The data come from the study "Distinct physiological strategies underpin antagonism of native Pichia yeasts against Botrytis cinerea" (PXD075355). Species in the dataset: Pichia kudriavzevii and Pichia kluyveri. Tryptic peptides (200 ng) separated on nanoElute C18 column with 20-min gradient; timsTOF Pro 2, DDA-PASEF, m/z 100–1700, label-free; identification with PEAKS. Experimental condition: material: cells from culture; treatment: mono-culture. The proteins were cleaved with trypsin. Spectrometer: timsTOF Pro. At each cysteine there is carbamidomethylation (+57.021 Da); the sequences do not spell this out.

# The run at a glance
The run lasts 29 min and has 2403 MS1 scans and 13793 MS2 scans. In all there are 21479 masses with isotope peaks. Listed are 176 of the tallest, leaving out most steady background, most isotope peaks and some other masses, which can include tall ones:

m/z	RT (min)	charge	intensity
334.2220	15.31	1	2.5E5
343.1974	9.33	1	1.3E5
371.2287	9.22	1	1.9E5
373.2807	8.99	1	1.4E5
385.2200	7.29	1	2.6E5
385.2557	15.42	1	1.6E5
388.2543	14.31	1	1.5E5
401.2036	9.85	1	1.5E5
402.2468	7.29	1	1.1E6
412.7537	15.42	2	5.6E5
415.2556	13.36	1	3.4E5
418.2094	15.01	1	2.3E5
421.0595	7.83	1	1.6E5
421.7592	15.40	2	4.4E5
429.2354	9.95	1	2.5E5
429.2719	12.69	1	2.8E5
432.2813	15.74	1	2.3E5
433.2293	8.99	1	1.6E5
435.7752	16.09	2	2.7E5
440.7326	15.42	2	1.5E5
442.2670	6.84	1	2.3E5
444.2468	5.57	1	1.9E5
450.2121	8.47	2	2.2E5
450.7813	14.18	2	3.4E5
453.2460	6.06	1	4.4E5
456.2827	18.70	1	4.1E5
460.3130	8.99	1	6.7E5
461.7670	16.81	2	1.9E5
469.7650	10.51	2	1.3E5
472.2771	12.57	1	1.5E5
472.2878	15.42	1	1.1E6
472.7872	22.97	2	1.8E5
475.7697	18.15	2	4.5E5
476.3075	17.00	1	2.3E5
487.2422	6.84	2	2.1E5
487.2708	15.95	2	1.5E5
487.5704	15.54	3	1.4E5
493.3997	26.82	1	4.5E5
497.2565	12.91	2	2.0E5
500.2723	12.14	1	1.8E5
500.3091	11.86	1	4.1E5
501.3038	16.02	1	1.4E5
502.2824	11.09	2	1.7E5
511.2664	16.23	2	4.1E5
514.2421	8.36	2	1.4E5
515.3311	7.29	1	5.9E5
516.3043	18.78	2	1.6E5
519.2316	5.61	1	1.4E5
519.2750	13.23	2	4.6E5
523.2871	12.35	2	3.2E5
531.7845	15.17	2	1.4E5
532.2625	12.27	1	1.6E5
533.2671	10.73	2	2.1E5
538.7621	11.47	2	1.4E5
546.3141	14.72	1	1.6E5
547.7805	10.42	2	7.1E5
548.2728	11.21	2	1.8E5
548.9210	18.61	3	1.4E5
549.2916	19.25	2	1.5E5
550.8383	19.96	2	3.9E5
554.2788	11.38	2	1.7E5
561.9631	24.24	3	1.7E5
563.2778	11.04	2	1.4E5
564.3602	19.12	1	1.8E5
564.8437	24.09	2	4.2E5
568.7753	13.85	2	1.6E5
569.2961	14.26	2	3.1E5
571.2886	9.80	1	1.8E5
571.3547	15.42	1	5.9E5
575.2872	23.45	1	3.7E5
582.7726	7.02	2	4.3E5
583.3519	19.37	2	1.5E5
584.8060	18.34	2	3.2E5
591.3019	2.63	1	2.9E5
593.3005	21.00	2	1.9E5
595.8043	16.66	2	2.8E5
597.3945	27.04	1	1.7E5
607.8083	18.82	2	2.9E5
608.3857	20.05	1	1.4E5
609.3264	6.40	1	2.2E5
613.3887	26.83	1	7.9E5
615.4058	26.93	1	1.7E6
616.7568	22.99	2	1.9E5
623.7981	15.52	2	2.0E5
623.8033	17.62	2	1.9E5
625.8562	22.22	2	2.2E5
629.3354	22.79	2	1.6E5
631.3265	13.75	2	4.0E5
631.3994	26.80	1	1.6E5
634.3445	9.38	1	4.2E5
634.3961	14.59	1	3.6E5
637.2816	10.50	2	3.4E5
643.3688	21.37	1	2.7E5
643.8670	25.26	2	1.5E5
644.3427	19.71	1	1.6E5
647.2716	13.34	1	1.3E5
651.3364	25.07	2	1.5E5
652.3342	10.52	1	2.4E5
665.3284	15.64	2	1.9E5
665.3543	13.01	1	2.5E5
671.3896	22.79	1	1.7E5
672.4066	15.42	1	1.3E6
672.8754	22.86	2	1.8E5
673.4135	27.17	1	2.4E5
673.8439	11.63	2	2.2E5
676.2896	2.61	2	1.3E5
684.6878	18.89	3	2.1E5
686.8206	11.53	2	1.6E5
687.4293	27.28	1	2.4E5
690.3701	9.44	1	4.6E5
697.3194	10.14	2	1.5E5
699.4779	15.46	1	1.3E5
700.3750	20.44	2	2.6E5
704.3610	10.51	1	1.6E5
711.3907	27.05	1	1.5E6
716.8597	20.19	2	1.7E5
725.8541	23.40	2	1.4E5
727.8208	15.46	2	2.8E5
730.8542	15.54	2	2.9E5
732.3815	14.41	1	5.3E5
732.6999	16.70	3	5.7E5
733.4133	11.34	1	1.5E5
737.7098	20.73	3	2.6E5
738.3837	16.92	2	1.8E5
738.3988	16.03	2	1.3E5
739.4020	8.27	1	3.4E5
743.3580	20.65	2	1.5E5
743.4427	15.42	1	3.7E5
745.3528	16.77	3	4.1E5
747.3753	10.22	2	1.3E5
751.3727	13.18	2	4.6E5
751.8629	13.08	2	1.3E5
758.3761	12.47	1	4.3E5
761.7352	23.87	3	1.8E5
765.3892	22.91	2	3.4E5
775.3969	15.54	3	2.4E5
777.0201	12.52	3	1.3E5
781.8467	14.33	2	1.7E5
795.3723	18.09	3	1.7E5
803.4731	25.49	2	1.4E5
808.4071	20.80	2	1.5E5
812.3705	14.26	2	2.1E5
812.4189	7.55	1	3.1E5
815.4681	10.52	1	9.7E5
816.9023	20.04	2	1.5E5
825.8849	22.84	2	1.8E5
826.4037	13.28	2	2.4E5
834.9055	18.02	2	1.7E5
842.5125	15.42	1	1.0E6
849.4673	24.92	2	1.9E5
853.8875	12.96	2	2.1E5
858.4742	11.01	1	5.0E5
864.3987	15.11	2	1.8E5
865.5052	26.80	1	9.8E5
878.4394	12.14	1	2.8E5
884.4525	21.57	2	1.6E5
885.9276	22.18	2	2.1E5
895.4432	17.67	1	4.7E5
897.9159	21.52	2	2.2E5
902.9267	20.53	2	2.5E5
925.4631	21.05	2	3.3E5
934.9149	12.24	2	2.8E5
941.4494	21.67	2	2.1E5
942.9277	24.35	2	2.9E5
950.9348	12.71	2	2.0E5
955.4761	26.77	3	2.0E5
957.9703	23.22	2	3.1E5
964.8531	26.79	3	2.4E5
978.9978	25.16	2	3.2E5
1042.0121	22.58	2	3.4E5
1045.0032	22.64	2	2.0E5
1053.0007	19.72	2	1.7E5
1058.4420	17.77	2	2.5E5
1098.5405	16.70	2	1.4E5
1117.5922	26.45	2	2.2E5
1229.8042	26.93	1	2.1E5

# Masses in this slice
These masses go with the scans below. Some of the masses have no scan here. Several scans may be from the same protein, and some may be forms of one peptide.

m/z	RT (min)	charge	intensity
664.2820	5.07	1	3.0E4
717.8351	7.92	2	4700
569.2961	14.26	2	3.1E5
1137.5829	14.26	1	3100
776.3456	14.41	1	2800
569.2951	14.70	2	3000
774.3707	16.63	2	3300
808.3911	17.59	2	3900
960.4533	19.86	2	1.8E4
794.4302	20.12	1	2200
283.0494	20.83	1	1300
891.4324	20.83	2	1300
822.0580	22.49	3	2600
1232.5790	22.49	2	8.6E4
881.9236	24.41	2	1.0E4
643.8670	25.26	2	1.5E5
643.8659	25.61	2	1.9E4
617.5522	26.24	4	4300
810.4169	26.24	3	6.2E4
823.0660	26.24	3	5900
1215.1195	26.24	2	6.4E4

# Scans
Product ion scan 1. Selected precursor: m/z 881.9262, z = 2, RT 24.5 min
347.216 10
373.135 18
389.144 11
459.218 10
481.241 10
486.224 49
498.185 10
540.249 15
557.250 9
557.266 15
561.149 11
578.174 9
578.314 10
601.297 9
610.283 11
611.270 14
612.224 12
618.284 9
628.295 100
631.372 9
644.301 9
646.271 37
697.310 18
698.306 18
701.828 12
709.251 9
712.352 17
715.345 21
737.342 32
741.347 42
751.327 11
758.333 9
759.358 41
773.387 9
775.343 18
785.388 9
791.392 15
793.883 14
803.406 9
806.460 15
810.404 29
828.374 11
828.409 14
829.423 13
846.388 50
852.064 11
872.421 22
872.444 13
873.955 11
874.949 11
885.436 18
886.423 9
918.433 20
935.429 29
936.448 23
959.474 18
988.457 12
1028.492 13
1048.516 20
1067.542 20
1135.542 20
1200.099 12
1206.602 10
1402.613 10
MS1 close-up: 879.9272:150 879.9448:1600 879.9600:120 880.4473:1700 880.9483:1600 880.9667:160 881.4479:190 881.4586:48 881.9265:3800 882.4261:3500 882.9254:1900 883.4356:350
Peak assignments: y8 = 791.39 | y10 = 935.43 | y11 = 1048.52 | y12 = 1135.54 | y13 = 1206.60 | b3 = 373.14 | b4 = 486.22 | b5 = 557.25 | b6 = 628.30 | b8 = 828.41 | b9 = 885.44 | b14 = 1402.61 | b6-18 = 610.28 | b6-17 = 611.27 | b7-18 = 697.31 | b7-17 = 698.31 | b8-18 = 810.40 | b11-18 = 1067.54
Likeliest peptide: EENIAASLGSLDSDAISA (0.99)

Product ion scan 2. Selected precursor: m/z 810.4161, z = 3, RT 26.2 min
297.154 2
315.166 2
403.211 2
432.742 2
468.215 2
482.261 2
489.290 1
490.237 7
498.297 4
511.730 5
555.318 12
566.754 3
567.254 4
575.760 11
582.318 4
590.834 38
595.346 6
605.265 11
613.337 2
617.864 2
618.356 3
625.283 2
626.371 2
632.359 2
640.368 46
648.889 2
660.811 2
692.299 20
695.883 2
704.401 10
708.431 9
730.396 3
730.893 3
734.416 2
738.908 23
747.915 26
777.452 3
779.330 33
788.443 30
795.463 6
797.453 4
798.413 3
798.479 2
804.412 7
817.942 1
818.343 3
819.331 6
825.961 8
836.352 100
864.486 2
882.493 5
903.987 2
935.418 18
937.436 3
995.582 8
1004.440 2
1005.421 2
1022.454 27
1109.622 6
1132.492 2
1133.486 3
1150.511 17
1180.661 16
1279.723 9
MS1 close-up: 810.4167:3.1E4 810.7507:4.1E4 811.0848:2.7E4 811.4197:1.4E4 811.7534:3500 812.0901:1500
Peak assignments: y3 = 403.21 | y4 = 490.24 | y5 = 605.27 | y6 = 692.30 | y7 = 779.33 | y8 = 836.35 | y9 = 935.42 | y9(2+) = 468.22 | y10 = 1022.45 | y10(2+) = 511.73 | y11 = 1150.51 | y11(2+) = 575.76 | y13(2+) = 660.81 | b5 = 482.26 | b6 = 595.35 | b7 = 708.43 | b8 = 795.46 | b9 = 882.49 | b10 = 995.58 | b11 = 1109.62 | b12 = 1180.66 | b13 = 1279.72 | y8-18 = 818.34 | y8-17 = 819.33 | y10-18 = 1004.44 | y10-17 = 1005.42 | y11-18 = 1132.49 | y11-17 = 1133.49 | y11-18(2+) = 566.75 | b8-18 = 777.45 | b9-18 = 864.49 | precursor-18(3+) = 804.41 | internal SLN-18 = 297.15 | internal SLN = 315.17 | y11-18(2+) M+1 = 567.25
Likeliest peptide: IPVDGLLSSLNAVQSVGSSDSNNR (0.98)

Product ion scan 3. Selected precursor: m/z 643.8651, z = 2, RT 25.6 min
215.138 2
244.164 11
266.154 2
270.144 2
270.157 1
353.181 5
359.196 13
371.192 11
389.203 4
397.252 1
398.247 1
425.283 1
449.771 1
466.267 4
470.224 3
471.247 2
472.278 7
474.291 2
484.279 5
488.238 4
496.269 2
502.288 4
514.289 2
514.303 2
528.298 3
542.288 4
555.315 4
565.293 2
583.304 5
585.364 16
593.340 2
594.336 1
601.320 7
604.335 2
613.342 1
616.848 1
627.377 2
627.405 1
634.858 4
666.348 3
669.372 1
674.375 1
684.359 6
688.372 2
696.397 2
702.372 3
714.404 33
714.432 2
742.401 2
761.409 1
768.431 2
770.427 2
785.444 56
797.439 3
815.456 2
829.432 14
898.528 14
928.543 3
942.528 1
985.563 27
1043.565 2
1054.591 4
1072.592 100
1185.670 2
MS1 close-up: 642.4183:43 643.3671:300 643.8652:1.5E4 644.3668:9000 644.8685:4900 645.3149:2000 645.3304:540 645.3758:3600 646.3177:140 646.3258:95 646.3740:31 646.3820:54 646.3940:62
Peak assignments: y2 = 244.16 | y3 = 359.20 | y4 = 472.28 | y5 = 585.36 | y6 = 714.40 | y7 = 785.44 | y8 = 898.53 | y8(2+) = 449.77 | y9 = 985.56 | y10 = 1072.59 | y11 = 1185.67 | y11(2+) = 593.34 | b2 = 215.14 | b4 = 389.20 | b5 = 502.29 | b7 = 702.37 | b8 = 815.46 | b9 = 928.54 | b10 = 1043.57 | y6-18 = 696.40 | y10-18 = 1054.59 | b4-18 = 371.19 | b5-18 = 484.28 | b6-18 = 555.32 | b7-18 = 684.36 | b8-18 = 797.44 | a5 = 474.29 | a7 = 674.38 | precursor-18(2+) = 634.86 | internal ELID = 471.25
Likeliest peptide: TISSLAELIDPK (0.99)

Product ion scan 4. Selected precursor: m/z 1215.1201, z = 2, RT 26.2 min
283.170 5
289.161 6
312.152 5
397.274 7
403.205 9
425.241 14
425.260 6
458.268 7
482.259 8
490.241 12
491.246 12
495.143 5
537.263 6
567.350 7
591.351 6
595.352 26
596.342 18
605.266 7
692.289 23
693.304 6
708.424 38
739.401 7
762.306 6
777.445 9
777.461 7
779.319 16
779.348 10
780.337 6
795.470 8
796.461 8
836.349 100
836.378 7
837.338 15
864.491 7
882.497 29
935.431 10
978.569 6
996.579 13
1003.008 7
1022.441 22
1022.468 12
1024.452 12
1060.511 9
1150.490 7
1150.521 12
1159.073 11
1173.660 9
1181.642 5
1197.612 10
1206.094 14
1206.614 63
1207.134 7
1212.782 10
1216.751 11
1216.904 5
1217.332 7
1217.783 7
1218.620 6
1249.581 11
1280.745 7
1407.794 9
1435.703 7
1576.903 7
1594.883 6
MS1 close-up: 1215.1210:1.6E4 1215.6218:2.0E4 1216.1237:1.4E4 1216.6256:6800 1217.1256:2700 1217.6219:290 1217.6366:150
The same neutral mass as scan 2, in a different charge state and at about the same time. Shared peaks include scan 2's y4, y5, y6, y7, y8, y9, y10 and y11.
Peak assignments: y2 = 289.16 | y3 = 403.21 | y4 = 490.24 | y5 = 605.27 | y6 = 692.29 | y7 = 779.32 | y8 = 836.35 | y9 = 935.43 | y10 = 1022.44 | y11 = 1150.52 | y12 = 1249.58 | y20(2+) = 1003.01 | y21(2+) = 1060.51 | b4 = 425.24 | b5 = 482.26 | b6 = 595.35 | b7 = 708.42 | b8 = 795.47 | b9 = 882.50 | b14 = 1407.79 | y7-17 = 762.31 | b8-18 = 777.45 | b9-18 = 864.49 | a6 = 567.35 | precursor-18(2+) = 1206.09 | precursor-17(2+) = 1206.61
Likeliest peptide: IPVDGLLSSLNAVQSVGSSDSNNR (0.99)

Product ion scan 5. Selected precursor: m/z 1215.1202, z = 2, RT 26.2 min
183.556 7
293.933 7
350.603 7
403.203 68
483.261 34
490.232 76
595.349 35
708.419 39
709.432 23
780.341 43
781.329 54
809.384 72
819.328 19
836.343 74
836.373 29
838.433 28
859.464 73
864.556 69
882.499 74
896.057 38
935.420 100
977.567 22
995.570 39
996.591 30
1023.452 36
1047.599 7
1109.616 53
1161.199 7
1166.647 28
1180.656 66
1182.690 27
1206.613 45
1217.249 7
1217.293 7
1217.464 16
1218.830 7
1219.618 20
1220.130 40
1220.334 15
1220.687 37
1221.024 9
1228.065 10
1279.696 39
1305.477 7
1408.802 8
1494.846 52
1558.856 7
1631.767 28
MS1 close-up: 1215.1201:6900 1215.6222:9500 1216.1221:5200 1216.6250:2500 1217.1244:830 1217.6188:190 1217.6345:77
The same precursor as scan 4 and at about the same time. Recurring here: that scan's b6, b7, b9, y3, y4, y8 and y9.
Peak assignments: y3 = 403.20 | y4 = 490.23 | y8 = 836.34 | y9 = 935.42 | b6 = 595.35 | b7 = 708.42 | b9 = 882.50 | b10 = 995.57 | b11 = 1109.62 | b12 = 1180.66 | b15 = 1494.85 | y8-17 = 819.33 | y16-17(2+) = 809.38 | b10-18 = 977.57 | precursor-17(2+) = 1206.61
Likeliest peptide: IPVDGLLSSLNAVQSVGSSDSNNR (0.85); or PIVDGLLSSLNAVQSVGSSDSNNR (0.05)

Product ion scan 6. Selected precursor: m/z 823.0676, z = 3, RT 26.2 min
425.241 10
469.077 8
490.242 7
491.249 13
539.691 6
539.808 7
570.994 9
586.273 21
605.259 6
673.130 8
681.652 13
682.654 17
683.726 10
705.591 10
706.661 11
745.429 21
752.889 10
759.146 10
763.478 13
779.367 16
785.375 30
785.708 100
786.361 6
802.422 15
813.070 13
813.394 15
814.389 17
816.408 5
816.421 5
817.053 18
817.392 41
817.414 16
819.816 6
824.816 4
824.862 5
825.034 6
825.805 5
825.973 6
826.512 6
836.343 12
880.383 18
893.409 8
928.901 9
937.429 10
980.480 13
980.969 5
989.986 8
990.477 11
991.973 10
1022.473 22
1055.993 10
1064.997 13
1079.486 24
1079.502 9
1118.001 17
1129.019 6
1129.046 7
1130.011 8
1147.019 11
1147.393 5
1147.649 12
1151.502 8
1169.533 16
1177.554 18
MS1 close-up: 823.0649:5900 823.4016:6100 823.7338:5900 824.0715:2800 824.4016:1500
Peak assignments: none
Likeliest peptide: no confident match

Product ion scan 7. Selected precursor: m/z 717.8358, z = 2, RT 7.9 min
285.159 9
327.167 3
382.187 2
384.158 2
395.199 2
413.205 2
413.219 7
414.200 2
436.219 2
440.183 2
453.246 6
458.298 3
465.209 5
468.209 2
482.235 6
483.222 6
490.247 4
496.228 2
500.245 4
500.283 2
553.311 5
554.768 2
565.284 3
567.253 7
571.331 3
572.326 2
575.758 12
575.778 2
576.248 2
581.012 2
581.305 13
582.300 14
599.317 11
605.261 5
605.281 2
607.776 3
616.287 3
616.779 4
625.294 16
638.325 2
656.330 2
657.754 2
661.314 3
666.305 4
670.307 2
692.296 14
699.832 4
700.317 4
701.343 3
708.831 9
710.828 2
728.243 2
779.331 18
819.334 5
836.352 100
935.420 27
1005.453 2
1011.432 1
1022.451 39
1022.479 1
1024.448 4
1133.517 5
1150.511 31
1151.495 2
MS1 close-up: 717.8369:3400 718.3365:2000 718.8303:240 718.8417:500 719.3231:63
Relative to scan 4, the neutral mass is about 994.57 Da lighter. The peaks in common include scan 4's y5, y6, y7, y8, y9, y10 and y11. Shifted by that mass: scan 4's b14 to 413.22 (b4 here).
Peak assignments: y5 = 605.26 | y6 = 692.30 | y7 = 779.33 | y8 = 836.35 | y9 = 935.42 | y9(2+) = 468.21 | y10 = 1022.45 | y11 = 1150.51 | y11(2+) = 575.76 | y12(2+) = 625.29 | b3 = 285.16 | b4 = 413.22 | b5 = 500.25 | b6 = 599.32 | b7 = 656.33 | y8-17 = 819.33 | y11-17(2+) = 567.25 | y12-18(2+) = 616.29 | y12-17(2+) = 616.78 | b4-18 = 395.20 | b5-18 = 482.24 | b5-17 = 483.22 | b6-18 = 581.31 | b7-18 = 638.33 | precursor-18(2+) = 708.83
Likeliest peptide: NAVQSVGSSDSNNR (0.99)

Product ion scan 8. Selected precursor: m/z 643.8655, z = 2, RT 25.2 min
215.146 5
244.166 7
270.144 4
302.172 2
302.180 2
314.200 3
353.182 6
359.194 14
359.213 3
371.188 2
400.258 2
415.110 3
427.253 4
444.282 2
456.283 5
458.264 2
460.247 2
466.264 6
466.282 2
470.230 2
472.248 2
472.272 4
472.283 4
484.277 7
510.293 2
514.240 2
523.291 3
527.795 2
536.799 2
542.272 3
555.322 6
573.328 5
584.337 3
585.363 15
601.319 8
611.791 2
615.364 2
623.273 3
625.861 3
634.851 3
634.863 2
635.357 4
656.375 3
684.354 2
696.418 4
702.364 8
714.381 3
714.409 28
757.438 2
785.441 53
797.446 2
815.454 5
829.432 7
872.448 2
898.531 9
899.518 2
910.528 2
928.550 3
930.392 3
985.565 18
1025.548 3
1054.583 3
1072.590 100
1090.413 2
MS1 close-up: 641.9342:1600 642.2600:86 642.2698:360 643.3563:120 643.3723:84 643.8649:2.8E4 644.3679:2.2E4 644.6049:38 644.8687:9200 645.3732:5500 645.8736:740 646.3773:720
Same precursor as scan 3 and at about the same time. Shared peaks include that scan's y3, y4, y5, y6, y7, y8, y9 and y10.
Peak assignments: y2 = 244.17 | y3 = 359.19 | y4 = 472.27 | y5 = 585.36 | y6 = 714.41 | y7 = 785.44 | y8 = 898.53 | y9 = 985.57 | y10 = 1072.59 | y10(2+) = 536.80 | b3 = 302.17 | b6 = 573.33 | b7 = 702.36 | b8 = 815.45 | b9 = 928.55 | y10-18 = 1054.58 | y10-18(2+) = 527.80 | y11-18(2+) = 584.34 | b4-18 = 371.19 | b5-18 = 484.28 | b6-18 = 555.32 | b7-18 = 684.35 | b8-18 = 797.45 | b9-18 = 910.53 | b10-18 = 1025.55 | precursor-18(2+) = 634.86 | precursor-17(2+) = 635.36 | internal LAEL = 427.25
Likeliest peptide: TISSLAELIDPK (0.99)

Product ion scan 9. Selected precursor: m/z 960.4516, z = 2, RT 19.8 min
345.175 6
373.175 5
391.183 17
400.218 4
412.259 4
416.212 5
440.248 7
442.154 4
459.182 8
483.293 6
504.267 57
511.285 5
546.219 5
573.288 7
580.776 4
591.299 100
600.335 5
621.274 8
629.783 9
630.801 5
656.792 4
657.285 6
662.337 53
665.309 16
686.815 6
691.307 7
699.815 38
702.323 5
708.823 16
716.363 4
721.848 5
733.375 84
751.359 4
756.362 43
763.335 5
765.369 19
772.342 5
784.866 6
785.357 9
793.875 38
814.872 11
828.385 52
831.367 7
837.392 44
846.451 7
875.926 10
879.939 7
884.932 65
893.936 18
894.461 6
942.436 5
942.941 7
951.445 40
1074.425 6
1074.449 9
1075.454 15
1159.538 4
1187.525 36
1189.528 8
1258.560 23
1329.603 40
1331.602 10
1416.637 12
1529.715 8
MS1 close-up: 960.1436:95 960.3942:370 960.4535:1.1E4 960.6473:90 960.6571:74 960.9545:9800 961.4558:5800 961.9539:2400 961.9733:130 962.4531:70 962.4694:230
Peak assignments: y4 = 391.18 | y5 = 504.27 | y6 = 591.30 | y7 = 662.34 | y8 = 733.38 | y9 = 846.45 | b5 = 459.18 | b6 = 546.22 | b7 = 702.32 | b8 = 831.37 | b10 = 1074.45 | b11 = 1187.53 | b12 = 1258.56 | b12(2+) = 629.78 | b13 = 1329.60 | b13(2+) = 665.31 | b14 = 1416.64 | b14(2+) = 708.82 | b15 = 1529.72 | b15(2+) = 765.37 | b16(2+) = 793.88 | b17(2+) = 837.39 | b18(2+) = 893.94 | y4-18 = 373.18 | y6-18 = 573.29 | b5-17 = 442.15 | b12-17(2+) = 621.27 | b13-17(2+) = 656.79 | b14-18(2+) = 699.82 | b15-18(2+) = 756.36 | b16-18(2+) = 784.87 | b16-17(2+) = 785.36 | b17-18(2+) = 828.39 | b18-18(2+) = 884.93 | a11 = 1159.54 | precursor-18(2+) = 951.45 | internal SLGS = 345.18
Likeliest peptide: ASGENSREENIAASLGSLD (0.99)

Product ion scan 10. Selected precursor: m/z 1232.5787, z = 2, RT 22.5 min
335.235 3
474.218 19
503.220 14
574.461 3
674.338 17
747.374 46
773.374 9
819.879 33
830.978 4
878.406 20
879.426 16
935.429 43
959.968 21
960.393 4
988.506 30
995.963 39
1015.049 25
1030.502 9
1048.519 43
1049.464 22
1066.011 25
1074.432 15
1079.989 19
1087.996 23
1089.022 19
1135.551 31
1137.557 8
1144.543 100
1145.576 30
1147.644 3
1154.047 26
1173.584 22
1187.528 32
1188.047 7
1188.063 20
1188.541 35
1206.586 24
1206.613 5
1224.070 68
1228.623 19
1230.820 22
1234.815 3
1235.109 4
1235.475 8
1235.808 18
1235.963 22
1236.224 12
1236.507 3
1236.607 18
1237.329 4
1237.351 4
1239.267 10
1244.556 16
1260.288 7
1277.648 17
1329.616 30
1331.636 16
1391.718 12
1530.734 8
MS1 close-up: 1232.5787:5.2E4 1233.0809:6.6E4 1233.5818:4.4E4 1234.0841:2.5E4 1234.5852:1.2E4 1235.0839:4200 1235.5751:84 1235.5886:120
Relative to scan 9, the neutral mass is about 544.25 Da heavier. Recurring here: that scan's b10, b11 and b13. Shifted by that mass: that scan's y4 to 935.43 (y10 here), y5 to 1048.52 (y11 here), y6 to 1135.55 (y12 here), y7 to 1206.59 (y13 here).
Peak assignments: y9 = 878.41 | y10 = 935.43 | y11 = 1048.52 | y12 = 1135.55 | y13 = 1206.59 | y19(2+) = 959.97 | b9 = 960.39 | b10 = 1074.43 | b11 = 1187.53 | b13 = 1329.62 | b22(2+) = 1088.00 | b23(2+) = 1144.54 | b24(2+) = 1188.05 | y8-18 = 773.37 | y11-18 = 1030.50 | y24-17(2+) = 1188.54 | precursor-17(2+) = 1224.07
Likeliest peptide: ASGENSREENIAASLGSLDSDAISA (0.99)

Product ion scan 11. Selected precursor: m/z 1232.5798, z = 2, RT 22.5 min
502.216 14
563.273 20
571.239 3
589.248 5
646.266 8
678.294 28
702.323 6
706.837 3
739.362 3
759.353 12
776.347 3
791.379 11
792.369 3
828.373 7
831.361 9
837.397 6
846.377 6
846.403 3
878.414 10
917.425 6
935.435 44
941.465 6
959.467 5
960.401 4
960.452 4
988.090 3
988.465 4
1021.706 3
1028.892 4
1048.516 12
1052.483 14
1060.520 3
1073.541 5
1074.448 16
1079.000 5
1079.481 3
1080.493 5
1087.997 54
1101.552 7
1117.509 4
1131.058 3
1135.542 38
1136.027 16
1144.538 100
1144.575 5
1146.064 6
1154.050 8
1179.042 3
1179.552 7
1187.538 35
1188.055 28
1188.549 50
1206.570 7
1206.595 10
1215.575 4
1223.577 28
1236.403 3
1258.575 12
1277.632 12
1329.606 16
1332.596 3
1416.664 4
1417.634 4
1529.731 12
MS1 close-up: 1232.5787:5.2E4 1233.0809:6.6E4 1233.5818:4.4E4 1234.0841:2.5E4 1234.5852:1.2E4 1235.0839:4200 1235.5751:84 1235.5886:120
The same precursor as scan 10 and at about the same time. Shared peaks include scan 10's b22(2+), b23(2+), b24(2+), y9, y10, y11, y12 and y13.
Peak assignments: y6 = 563.27 | y7 = 678.29 | y8 = 791.38 | y9 = 878.41 | y10 = 935.44 | y11 = 1048.52 | y12 = 1135.54 | y13 = 1206.60 | y14 = 1277.63 | y21(2+) = 1060.52 | b7 = 702.32 | b8 = 831.36 | b9 = 960.40 | b10 = 1074.45 | b11 = 1187.54 | b12 = 1258.58 | b13 = 1329.61 | b15 = 1529.73 | b17(2+) = 837.40 | b21(2+) = 1052.48 | b22(2+) = 1088.00 | b23(2+) = 1144.54 | b24(2+) = 1188.06 | y10-18 = 917.43 | y24-17(2+) = 1188.55 | b17-18(2+) = 828.37 | b22-18(2+) = 1079.00 | b22-17(2+) = 1079.48 | b23-17(2+) = 1136.03 | b24-18(2+) = 1179.04 | b24-17(2+) = 1179.55 | precursor-18(2+) = 1223.58
Likeliest peptide: ASGENSREENIAASLGSLDSDAISA (0.99)

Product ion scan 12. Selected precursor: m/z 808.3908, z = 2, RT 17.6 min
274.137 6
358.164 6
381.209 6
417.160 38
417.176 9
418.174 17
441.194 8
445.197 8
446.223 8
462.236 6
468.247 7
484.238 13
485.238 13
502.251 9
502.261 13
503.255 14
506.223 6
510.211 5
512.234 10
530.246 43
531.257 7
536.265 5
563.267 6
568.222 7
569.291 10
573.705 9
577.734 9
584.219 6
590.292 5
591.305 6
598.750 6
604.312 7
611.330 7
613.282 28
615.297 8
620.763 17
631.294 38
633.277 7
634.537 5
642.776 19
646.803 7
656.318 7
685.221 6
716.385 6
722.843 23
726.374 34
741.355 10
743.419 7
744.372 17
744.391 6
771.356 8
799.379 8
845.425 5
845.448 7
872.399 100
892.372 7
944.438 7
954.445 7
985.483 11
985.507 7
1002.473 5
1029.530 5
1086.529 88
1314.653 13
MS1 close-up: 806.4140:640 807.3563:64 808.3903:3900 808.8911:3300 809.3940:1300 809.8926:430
Peak assignments: y3 = 381.21 | y4 = 468.25 | y5 = 569.29 | y6 = 656.32 | y7 = 771.36 | y8 = 872.40 | y9 = 985.48 | y10 = 1086.53 | y12 = 1314.65 | b4 = 417.16 | b5 = 530.25 | b6 = 631.29 | b7 = 744.37 | b8 = 845.43 | y9-18(2+) = 484.24 | y11-18(2+) = 591.31 | b5-18 = 512.23 | b6-18 = 613.28 | b7-18 = 726.37 | a3 = 274.14 | a5 = 502.25 | a7 = 716.39 | precursor-18(2+) = 799.38 | internal EDI = 358.16
Likeliest peptide: TAEDITITDSTSFSK (0.99)

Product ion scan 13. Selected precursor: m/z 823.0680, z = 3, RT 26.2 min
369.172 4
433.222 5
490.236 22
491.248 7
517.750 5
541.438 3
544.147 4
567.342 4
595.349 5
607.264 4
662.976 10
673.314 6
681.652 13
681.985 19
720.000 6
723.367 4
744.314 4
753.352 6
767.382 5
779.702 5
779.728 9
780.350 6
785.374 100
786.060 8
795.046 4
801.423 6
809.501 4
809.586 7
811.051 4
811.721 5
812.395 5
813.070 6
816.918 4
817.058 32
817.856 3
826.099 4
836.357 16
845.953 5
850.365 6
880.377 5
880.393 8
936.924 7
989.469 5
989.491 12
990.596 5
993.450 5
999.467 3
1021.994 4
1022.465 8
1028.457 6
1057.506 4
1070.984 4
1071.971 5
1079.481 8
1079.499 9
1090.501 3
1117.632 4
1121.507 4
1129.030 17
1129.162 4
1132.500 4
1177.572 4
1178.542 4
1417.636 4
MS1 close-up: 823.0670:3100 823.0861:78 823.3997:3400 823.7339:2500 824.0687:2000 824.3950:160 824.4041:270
Peak assignments: none
Likeliest peptide: unknown

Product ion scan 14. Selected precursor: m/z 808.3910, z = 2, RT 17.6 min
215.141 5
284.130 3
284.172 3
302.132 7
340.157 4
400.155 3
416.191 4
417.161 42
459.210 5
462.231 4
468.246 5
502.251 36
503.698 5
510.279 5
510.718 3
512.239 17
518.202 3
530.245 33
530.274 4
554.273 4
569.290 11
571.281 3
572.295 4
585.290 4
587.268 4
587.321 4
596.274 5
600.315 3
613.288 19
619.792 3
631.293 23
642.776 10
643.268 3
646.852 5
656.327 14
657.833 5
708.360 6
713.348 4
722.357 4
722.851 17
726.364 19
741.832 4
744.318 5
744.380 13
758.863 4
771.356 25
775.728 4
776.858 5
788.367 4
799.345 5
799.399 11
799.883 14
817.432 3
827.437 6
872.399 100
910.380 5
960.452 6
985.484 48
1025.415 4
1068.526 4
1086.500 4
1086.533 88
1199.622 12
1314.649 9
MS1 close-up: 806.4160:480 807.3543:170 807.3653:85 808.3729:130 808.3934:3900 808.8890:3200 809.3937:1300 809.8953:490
The same precursor as scan 12 and at about the same time. Recurring here: that scan's y4, y5, y6, y7, y8, y9, y10 and y12.
Peak assignments: y4 = 468.25 | y5 = 569.29 | y6 = 656.33 | y7 = 771.36 | y8 = 872.40 | y9 = 985.48 | y10 = 1086.53 | y11 = 1199.62 | y11(2+) = 600.32 | y12 = 1314.65 | y12(2+) = 657.83 | y13(2+) = 722.36 | b3 = 302.13 | b4 = 417.16 | b5 = 530.25 | b6 = 631.29 | b7 = 744.38 | b9 = 960.45 | y10-18 = 1068.53 | y13-18(2+) = 713.35 | b3-18 = 284.13 | b5-18 = 512.24 | b6-18 = 613.29 | b7-18 = 726.36 | a5 = 502.25 | precursor-18(2+) = 799.40 | precursor-17(2+) = 799.88 | internal IT = 215.14 | internal EDIT = 459.21
Likeliest peptide: TAEDITITDSTSFSK (0.99)

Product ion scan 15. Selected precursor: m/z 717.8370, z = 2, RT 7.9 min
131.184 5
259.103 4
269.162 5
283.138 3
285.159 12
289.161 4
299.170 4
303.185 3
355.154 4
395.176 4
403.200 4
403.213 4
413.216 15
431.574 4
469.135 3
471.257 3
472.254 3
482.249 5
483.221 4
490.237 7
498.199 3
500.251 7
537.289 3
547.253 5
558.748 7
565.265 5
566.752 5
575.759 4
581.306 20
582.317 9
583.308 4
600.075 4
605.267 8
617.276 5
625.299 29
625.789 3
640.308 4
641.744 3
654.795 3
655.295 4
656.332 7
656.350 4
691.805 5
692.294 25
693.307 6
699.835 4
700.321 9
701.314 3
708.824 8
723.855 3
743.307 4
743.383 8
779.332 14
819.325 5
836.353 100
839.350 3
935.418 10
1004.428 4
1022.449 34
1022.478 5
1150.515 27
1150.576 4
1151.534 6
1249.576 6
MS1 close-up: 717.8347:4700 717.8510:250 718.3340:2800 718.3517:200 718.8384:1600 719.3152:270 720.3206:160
Same precursor as scan 7 and at about the same time. Shared peaks include that scan's y6, y7, y8, y9, y10, y11, y11(2+) and y12(2+).
Peak assignments: y2 = 289.16 | y3 = 403.20 | y4 = 490.24 | y5 = 605.27 | y6 = 692.29 | y7 = 779.33 | y8 = 836.35 | y9 = 935.42 | y10 = 1022.45 | y11 = 1150.52 | y11(2+) = 575.76 | y12 = 1249.58 | y12(2+) = 625.30 | b3 = 285.16 | b4 = 413.22 | b5 = 500.25 | b7 = 656.33 | b8 = 743.38 | y8-17 = 819.33 | y10-18 = 1004.43 | y11-18(2+) = 566.75 | b5-17 = 483.22 | b6-18 = 581.31 | a5 = 472.25 | precursor-18(2+) = 708.82 | internal AVQ = 299.17
Likeliest peptide: NAVQSVGSSDSNNR (0.99)

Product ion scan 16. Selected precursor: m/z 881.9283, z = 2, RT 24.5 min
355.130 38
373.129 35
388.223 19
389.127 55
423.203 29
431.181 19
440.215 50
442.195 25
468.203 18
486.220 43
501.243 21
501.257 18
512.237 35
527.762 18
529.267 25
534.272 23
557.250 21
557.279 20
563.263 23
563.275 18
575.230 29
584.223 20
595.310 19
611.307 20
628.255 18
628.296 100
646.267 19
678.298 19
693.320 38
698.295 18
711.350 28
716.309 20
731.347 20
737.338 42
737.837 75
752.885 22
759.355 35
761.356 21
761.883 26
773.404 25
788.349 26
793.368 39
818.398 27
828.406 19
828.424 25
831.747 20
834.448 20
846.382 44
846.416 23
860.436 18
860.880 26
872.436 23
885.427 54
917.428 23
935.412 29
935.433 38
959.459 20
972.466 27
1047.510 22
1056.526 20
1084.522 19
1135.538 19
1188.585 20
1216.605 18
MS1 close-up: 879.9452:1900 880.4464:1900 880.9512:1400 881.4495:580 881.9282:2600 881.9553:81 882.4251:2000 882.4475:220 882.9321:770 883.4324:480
The same precursor as scan 1 and at about the same time. The peaks in common include that scan's b3, b4, b5, b6, b8, b9, y10 and y12.
Peak assignments: y6 = 563.26 | y7 = 678.30 | y10 = 935.43 | y12 = 1135.54 | b3 = 373.13 | b4 = 486.22 | b5 = 557.25 | b6 = 628.30 | b8 = 828.41 | b9 = 885.43 | b10 = 972.47 | y10-18 = 917.43 | y13-18 = 1188.59 | b3-18 = 355.13 | b4-18 = 468.20 | b7-17 = 698.30 | internal DSDA = 389.13
Likeliest peptide: EENIAASLGSLDSDAISA (0.99)

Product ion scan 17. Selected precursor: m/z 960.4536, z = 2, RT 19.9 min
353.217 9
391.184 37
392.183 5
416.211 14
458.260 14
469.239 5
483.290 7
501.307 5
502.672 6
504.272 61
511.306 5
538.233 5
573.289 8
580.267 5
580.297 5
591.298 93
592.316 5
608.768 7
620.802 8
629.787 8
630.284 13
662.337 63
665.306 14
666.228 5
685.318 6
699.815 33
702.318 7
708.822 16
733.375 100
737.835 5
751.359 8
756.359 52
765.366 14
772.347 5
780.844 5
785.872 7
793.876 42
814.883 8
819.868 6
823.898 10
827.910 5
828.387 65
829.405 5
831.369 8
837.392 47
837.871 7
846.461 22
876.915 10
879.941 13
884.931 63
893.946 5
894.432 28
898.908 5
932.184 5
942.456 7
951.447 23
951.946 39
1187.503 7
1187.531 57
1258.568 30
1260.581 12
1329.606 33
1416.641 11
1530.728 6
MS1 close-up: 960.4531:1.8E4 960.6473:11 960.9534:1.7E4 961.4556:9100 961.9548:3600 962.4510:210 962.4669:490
Same precursor as scan 9 and at about the same time. The peaks in common include that scan's b16(2+), b17(2+), y4, y5, y6, y7, y8 and y9.
Peak assignments: y4 = 391.18 | y5 = 504.27 | y6 = 591.30 | y7 = 662.34 | y8 = 733.38 | y9 = 846.46 | b7 = 702.32 | b8 = 831.37 | b11 = 1187.53 | b12 = 1258.57 | b12(2+) = 629.79 | b13 = 1329.61 | b13(2+) = 665.31 | b14 = 1416.64 | b14(2+) = 708.82 | b15(2+) = 765.37 | b16(2+) = 793.88 | b17(2+) = 837.39 | y6-18 = 573.29 | b14-18(2+) = 699.82 | b15-18(2+) = 756.36 | b17-18(2+) = 828.39 | b18-18(2+) = 884.93 | precursor-18(2+) = 951.45 | precursor-17(2+) = 951.95
Likeliest peptide: ASGENSREENIAASLGSLD (0.99)

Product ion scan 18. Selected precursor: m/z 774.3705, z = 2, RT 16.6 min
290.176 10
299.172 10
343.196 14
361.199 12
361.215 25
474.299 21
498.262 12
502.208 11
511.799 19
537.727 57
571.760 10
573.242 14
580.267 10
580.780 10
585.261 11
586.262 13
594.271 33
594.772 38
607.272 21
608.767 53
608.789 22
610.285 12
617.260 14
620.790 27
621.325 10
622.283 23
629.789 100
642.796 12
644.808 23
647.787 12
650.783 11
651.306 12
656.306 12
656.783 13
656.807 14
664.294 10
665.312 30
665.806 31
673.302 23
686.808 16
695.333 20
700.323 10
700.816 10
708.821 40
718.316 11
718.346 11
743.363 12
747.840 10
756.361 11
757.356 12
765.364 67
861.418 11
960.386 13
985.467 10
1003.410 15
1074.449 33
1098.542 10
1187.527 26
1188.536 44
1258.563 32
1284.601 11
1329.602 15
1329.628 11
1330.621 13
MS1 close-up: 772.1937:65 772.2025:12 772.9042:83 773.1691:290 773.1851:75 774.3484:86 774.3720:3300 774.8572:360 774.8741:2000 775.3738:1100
Against scan 9, the neutral mass is about 372.16 Da lighter. Shared peaks include that scan's b10, b11, b12, b12(2+), b13, b13(2+) and b14(2+). Moved by the same mass: scan 9's y7 to 290.18 (y3 here), y8 to 361.22 (y4 here), y9 to 474.30 (y5 here).
Peak assignments: y3 = 290.18 | y4 = 361.22 | y5 = 474.30 | y13(2+) = 695.33 | b9 = 960.39 | b10 = 1074.45 | b10(2+) = 537.73 | b11 = 1187.53 | b11(2+) = 594.27 | b12 = 1258.56 | b12(2+) = 629.79 | b13 = 1329.60 | b13(2+) = 665.31 | b14(2+) = 708.82 | y4-18 = 343.20 | y13-17(2+) = 686.81 | b11-18(2+) = 585.26 | b12-18(2+) = 620.79 | b13-18(2+) = 656.31 | b13-17(2+) = 656.78 | precursor-18(2+) = 765.36 | internal NIA = 299.17 | b11(2+) M+1 = 594.77 | b13-18(2+) M+1 = 656.81
Likeliest peptide: ASGENSREENIAASL (0.99)

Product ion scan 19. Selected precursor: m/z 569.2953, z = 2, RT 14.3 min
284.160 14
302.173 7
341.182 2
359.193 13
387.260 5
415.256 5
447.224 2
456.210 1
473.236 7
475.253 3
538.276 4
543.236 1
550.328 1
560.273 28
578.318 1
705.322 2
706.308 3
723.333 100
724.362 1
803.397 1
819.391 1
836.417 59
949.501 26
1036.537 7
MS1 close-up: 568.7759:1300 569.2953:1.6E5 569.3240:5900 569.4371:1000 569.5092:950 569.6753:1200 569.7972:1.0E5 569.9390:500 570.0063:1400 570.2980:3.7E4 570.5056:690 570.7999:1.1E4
Peak assignments: y3 = 359.19 | y4 = 473.24 | y5 = 560.27 | y6 = 723.33 | y7 = 836.42 | y8 = 949.50 | y8(2+) = 475.25 | y9 = 1036.54 | b3 = 302.17 | b4 = 415.26 | b5 = 578.32 | y3-18 = 341.18 | y4-17 = 456.21 | y6-18 = 705.32 | y6-17 = 706.31 | y7-17 = 819.39 | b3-18 = 284.16 | a4 = 387.26 | a5 = 550.33
Likeliest peptide: TSLIYSNPDK (0.99)

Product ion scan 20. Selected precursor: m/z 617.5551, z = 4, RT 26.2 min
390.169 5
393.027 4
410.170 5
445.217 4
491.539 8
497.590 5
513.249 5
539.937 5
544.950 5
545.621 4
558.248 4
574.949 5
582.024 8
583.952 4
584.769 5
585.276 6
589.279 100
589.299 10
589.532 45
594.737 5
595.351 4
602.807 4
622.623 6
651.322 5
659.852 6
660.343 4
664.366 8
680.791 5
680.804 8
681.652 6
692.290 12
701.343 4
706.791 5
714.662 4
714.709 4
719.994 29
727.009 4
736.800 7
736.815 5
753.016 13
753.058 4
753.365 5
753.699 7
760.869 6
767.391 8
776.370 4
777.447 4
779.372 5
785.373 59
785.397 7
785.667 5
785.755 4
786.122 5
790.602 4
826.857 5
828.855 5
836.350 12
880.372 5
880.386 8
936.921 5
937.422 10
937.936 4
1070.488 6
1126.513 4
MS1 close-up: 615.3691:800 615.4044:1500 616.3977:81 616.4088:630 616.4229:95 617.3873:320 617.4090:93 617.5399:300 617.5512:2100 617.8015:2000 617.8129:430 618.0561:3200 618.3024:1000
Peak assignments: none
Likeliest peptide: not identified

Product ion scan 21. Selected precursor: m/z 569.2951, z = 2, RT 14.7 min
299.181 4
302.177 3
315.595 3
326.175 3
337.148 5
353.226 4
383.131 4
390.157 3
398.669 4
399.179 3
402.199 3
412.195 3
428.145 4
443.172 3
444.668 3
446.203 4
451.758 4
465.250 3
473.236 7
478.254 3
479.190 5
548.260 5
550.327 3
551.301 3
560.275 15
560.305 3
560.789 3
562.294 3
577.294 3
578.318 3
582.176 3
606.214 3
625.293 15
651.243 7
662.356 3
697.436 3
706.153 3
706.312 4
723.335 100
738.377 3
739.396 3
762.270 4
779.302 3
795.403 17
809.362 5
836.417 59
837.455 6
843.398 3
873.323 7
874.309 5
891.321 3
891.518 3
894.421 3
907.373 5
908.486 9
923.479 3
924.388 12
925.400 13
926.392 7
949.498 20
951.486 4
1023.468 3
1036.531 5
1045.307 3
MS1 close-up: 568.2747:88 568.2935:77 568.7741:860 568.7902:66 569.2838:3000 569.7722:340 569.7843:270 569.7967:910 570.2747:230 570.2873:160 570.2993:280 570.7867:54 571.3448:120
The same precursor as scan 19 and at about the same time. Shared peaks include scan 19's b3, b5, y4, y5, y6, y7, y8 and y9.
Peak assignments: y4 = 473.24 | y5 = 560.28 | y6 = 723.34 | y7 = 836.42 | y8 = 949.50 | y9 = 1036.53 | b3 = 302.18 | b5 = 578.32 | y6-17 = 706.31 | b5-18 = 560.31 | a5 = 550.33 | precursor-17(2+) = 560.79
Likeliest peptide: TSLIYSNPDK (0.99)

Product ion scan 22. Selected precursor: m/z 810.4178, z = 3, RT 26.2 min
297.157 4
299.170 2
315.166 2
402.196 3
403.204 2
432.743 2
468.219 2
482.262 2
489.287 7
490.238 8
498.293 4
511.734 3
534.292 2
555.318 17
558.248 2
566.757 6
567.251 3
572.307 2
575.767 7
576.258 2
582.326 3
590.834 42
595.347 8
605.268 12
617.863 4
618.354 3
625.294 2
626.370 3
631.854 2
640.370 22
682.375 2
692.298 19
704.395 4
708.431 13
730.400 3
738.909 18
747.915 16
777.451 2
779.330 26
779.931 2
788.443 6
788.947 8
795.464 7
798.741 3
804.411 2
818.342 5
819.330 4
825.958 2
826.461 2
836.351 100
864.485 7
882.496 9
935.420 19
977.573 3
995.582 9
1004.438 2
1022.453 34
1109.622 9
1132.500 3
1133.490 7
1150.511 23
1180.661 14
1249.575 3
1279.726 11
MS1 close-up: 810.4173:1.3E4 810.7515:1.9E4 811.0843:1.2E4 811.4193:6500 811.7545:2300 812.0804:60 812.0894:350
Same precursor as scan 2 and at about the same time. Shared peaks include scan 2's y5, y6, y7, y8, y9, y10, y10(2+) and y11.
Peak assignments: y3 = 403.20 | y4 = 490.24 | y5 = 605.27 | y6 = 692.30 | y7 = 779.33 | y8 = 836.35 | y9 = 935.42 | y10 = 1022.45 | y10(2+) = 511.73 | y11 = 1150.51 | y12 = 1249.58 | y12(2+) = 625.29 | b5 = 482.26 | b6 = 595.35 | b7 = 708.43 | b8 = 795.46 | b9 = 882.50 | b10 = 995.58 | b11 = 1109.62 | b12 = 1180.66 | b13 = 1279.73 | y8-18 = 818.34 | y8-17 = 819.33 | y10-18 = 1004.44 | y11-18 = 1132.50 | y11-17 = 1133.49 | y11-18(2+) = 566.76 | y11-17(2+) = 567.25 | b8-18 = 777.45 | b9-18 = 864.49 | b10-18 = 977.57 | precursor-18(3+) = 804.41 | internal SLN-18 = 297.16 | internal LNA = 299.17 | internal SLN = 315.17
Likeliest peptide: IPVDGLLSSLNAVQSVGSSDSNNR (0.98)

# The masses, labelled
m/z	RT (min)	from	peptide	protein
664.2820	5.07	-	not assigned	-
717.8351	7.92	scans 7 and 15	NAVQSVGSSDSNNR	Signaling mucin HKR1 (A0A1V2LWC0)
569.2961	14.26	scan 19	TSLIYSNPDK	Signaling mucin HKR1 (A0A1V2LWC0)
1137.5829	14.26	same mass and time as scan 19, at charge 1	TSLIYSNPDK	Signaling mucin HKR1 (A0A1V2LWC0)
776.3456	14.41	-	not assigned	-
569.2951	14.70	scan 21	TSLIYSNPDK	Signaling mucin HKR1 (A0A1V2LWC0)
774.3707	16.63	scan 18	ASGENSREENIAASL	Signaling mucin HKR1 (A0A1V2LWC0)
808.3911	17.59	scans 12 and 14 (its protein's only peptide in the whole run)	TAEDITITDSTSFSK	Acyl carrier protein (A0A099P845) (rests on one peptide)
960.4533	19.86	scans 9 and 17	ASGENSREENIAASLGSLD	Signaling mucin HKR1 (A0A1V2LWC0)
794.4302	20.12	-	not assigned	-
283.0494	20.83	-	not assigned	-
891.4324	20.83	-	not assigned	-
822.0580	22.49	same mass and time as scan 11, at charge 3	ASGENSREENIAASLGSLDSDAISA	Signaling mucin HKR1 (A0A1V2LWC0)
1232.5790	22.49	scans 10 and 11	ASGENSREENIAASLGSLDSDAISA	Signaling mucin HKR1 (A0A1V2LWC0)
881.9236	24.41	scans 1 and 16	EENIAASLGSLDSDAISA	Signaling mucin HKR1 (A0A1V2LWC0)
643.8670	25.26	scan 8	TISSLAELIDPK	Signaling mucin HKR1 (A0A1V2LWC0)
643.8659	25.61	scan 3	TISSLAELIDPK	Signaling mucin HKR1 (A0A1V2LWC0)
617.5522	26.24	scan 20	not assigned	-
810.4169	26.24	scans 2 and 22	IPVDGLLSSLNAVQSVGSSDSNNR	Signaling mucin HKR1 (A0A1V2LWC0)
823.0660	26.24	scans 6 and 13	not assigned	-
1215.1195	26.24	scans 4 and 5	IPVDGLLSSLNAVQSVGSSDSNNR	Signaling mucin HKR1 (A0A1V2LWC0)

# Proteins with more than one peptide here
- Scans 1, 2, 3, 4, 5, 7, 8, 9, 10, 11, 15, 16, 17, 18, 19, 21 and 22: 8 peptides of Signaling mucin HKR1 (BOH78_0228, A0A1V2LWC0). These scans cover residues 926-996 of its 1126 residues.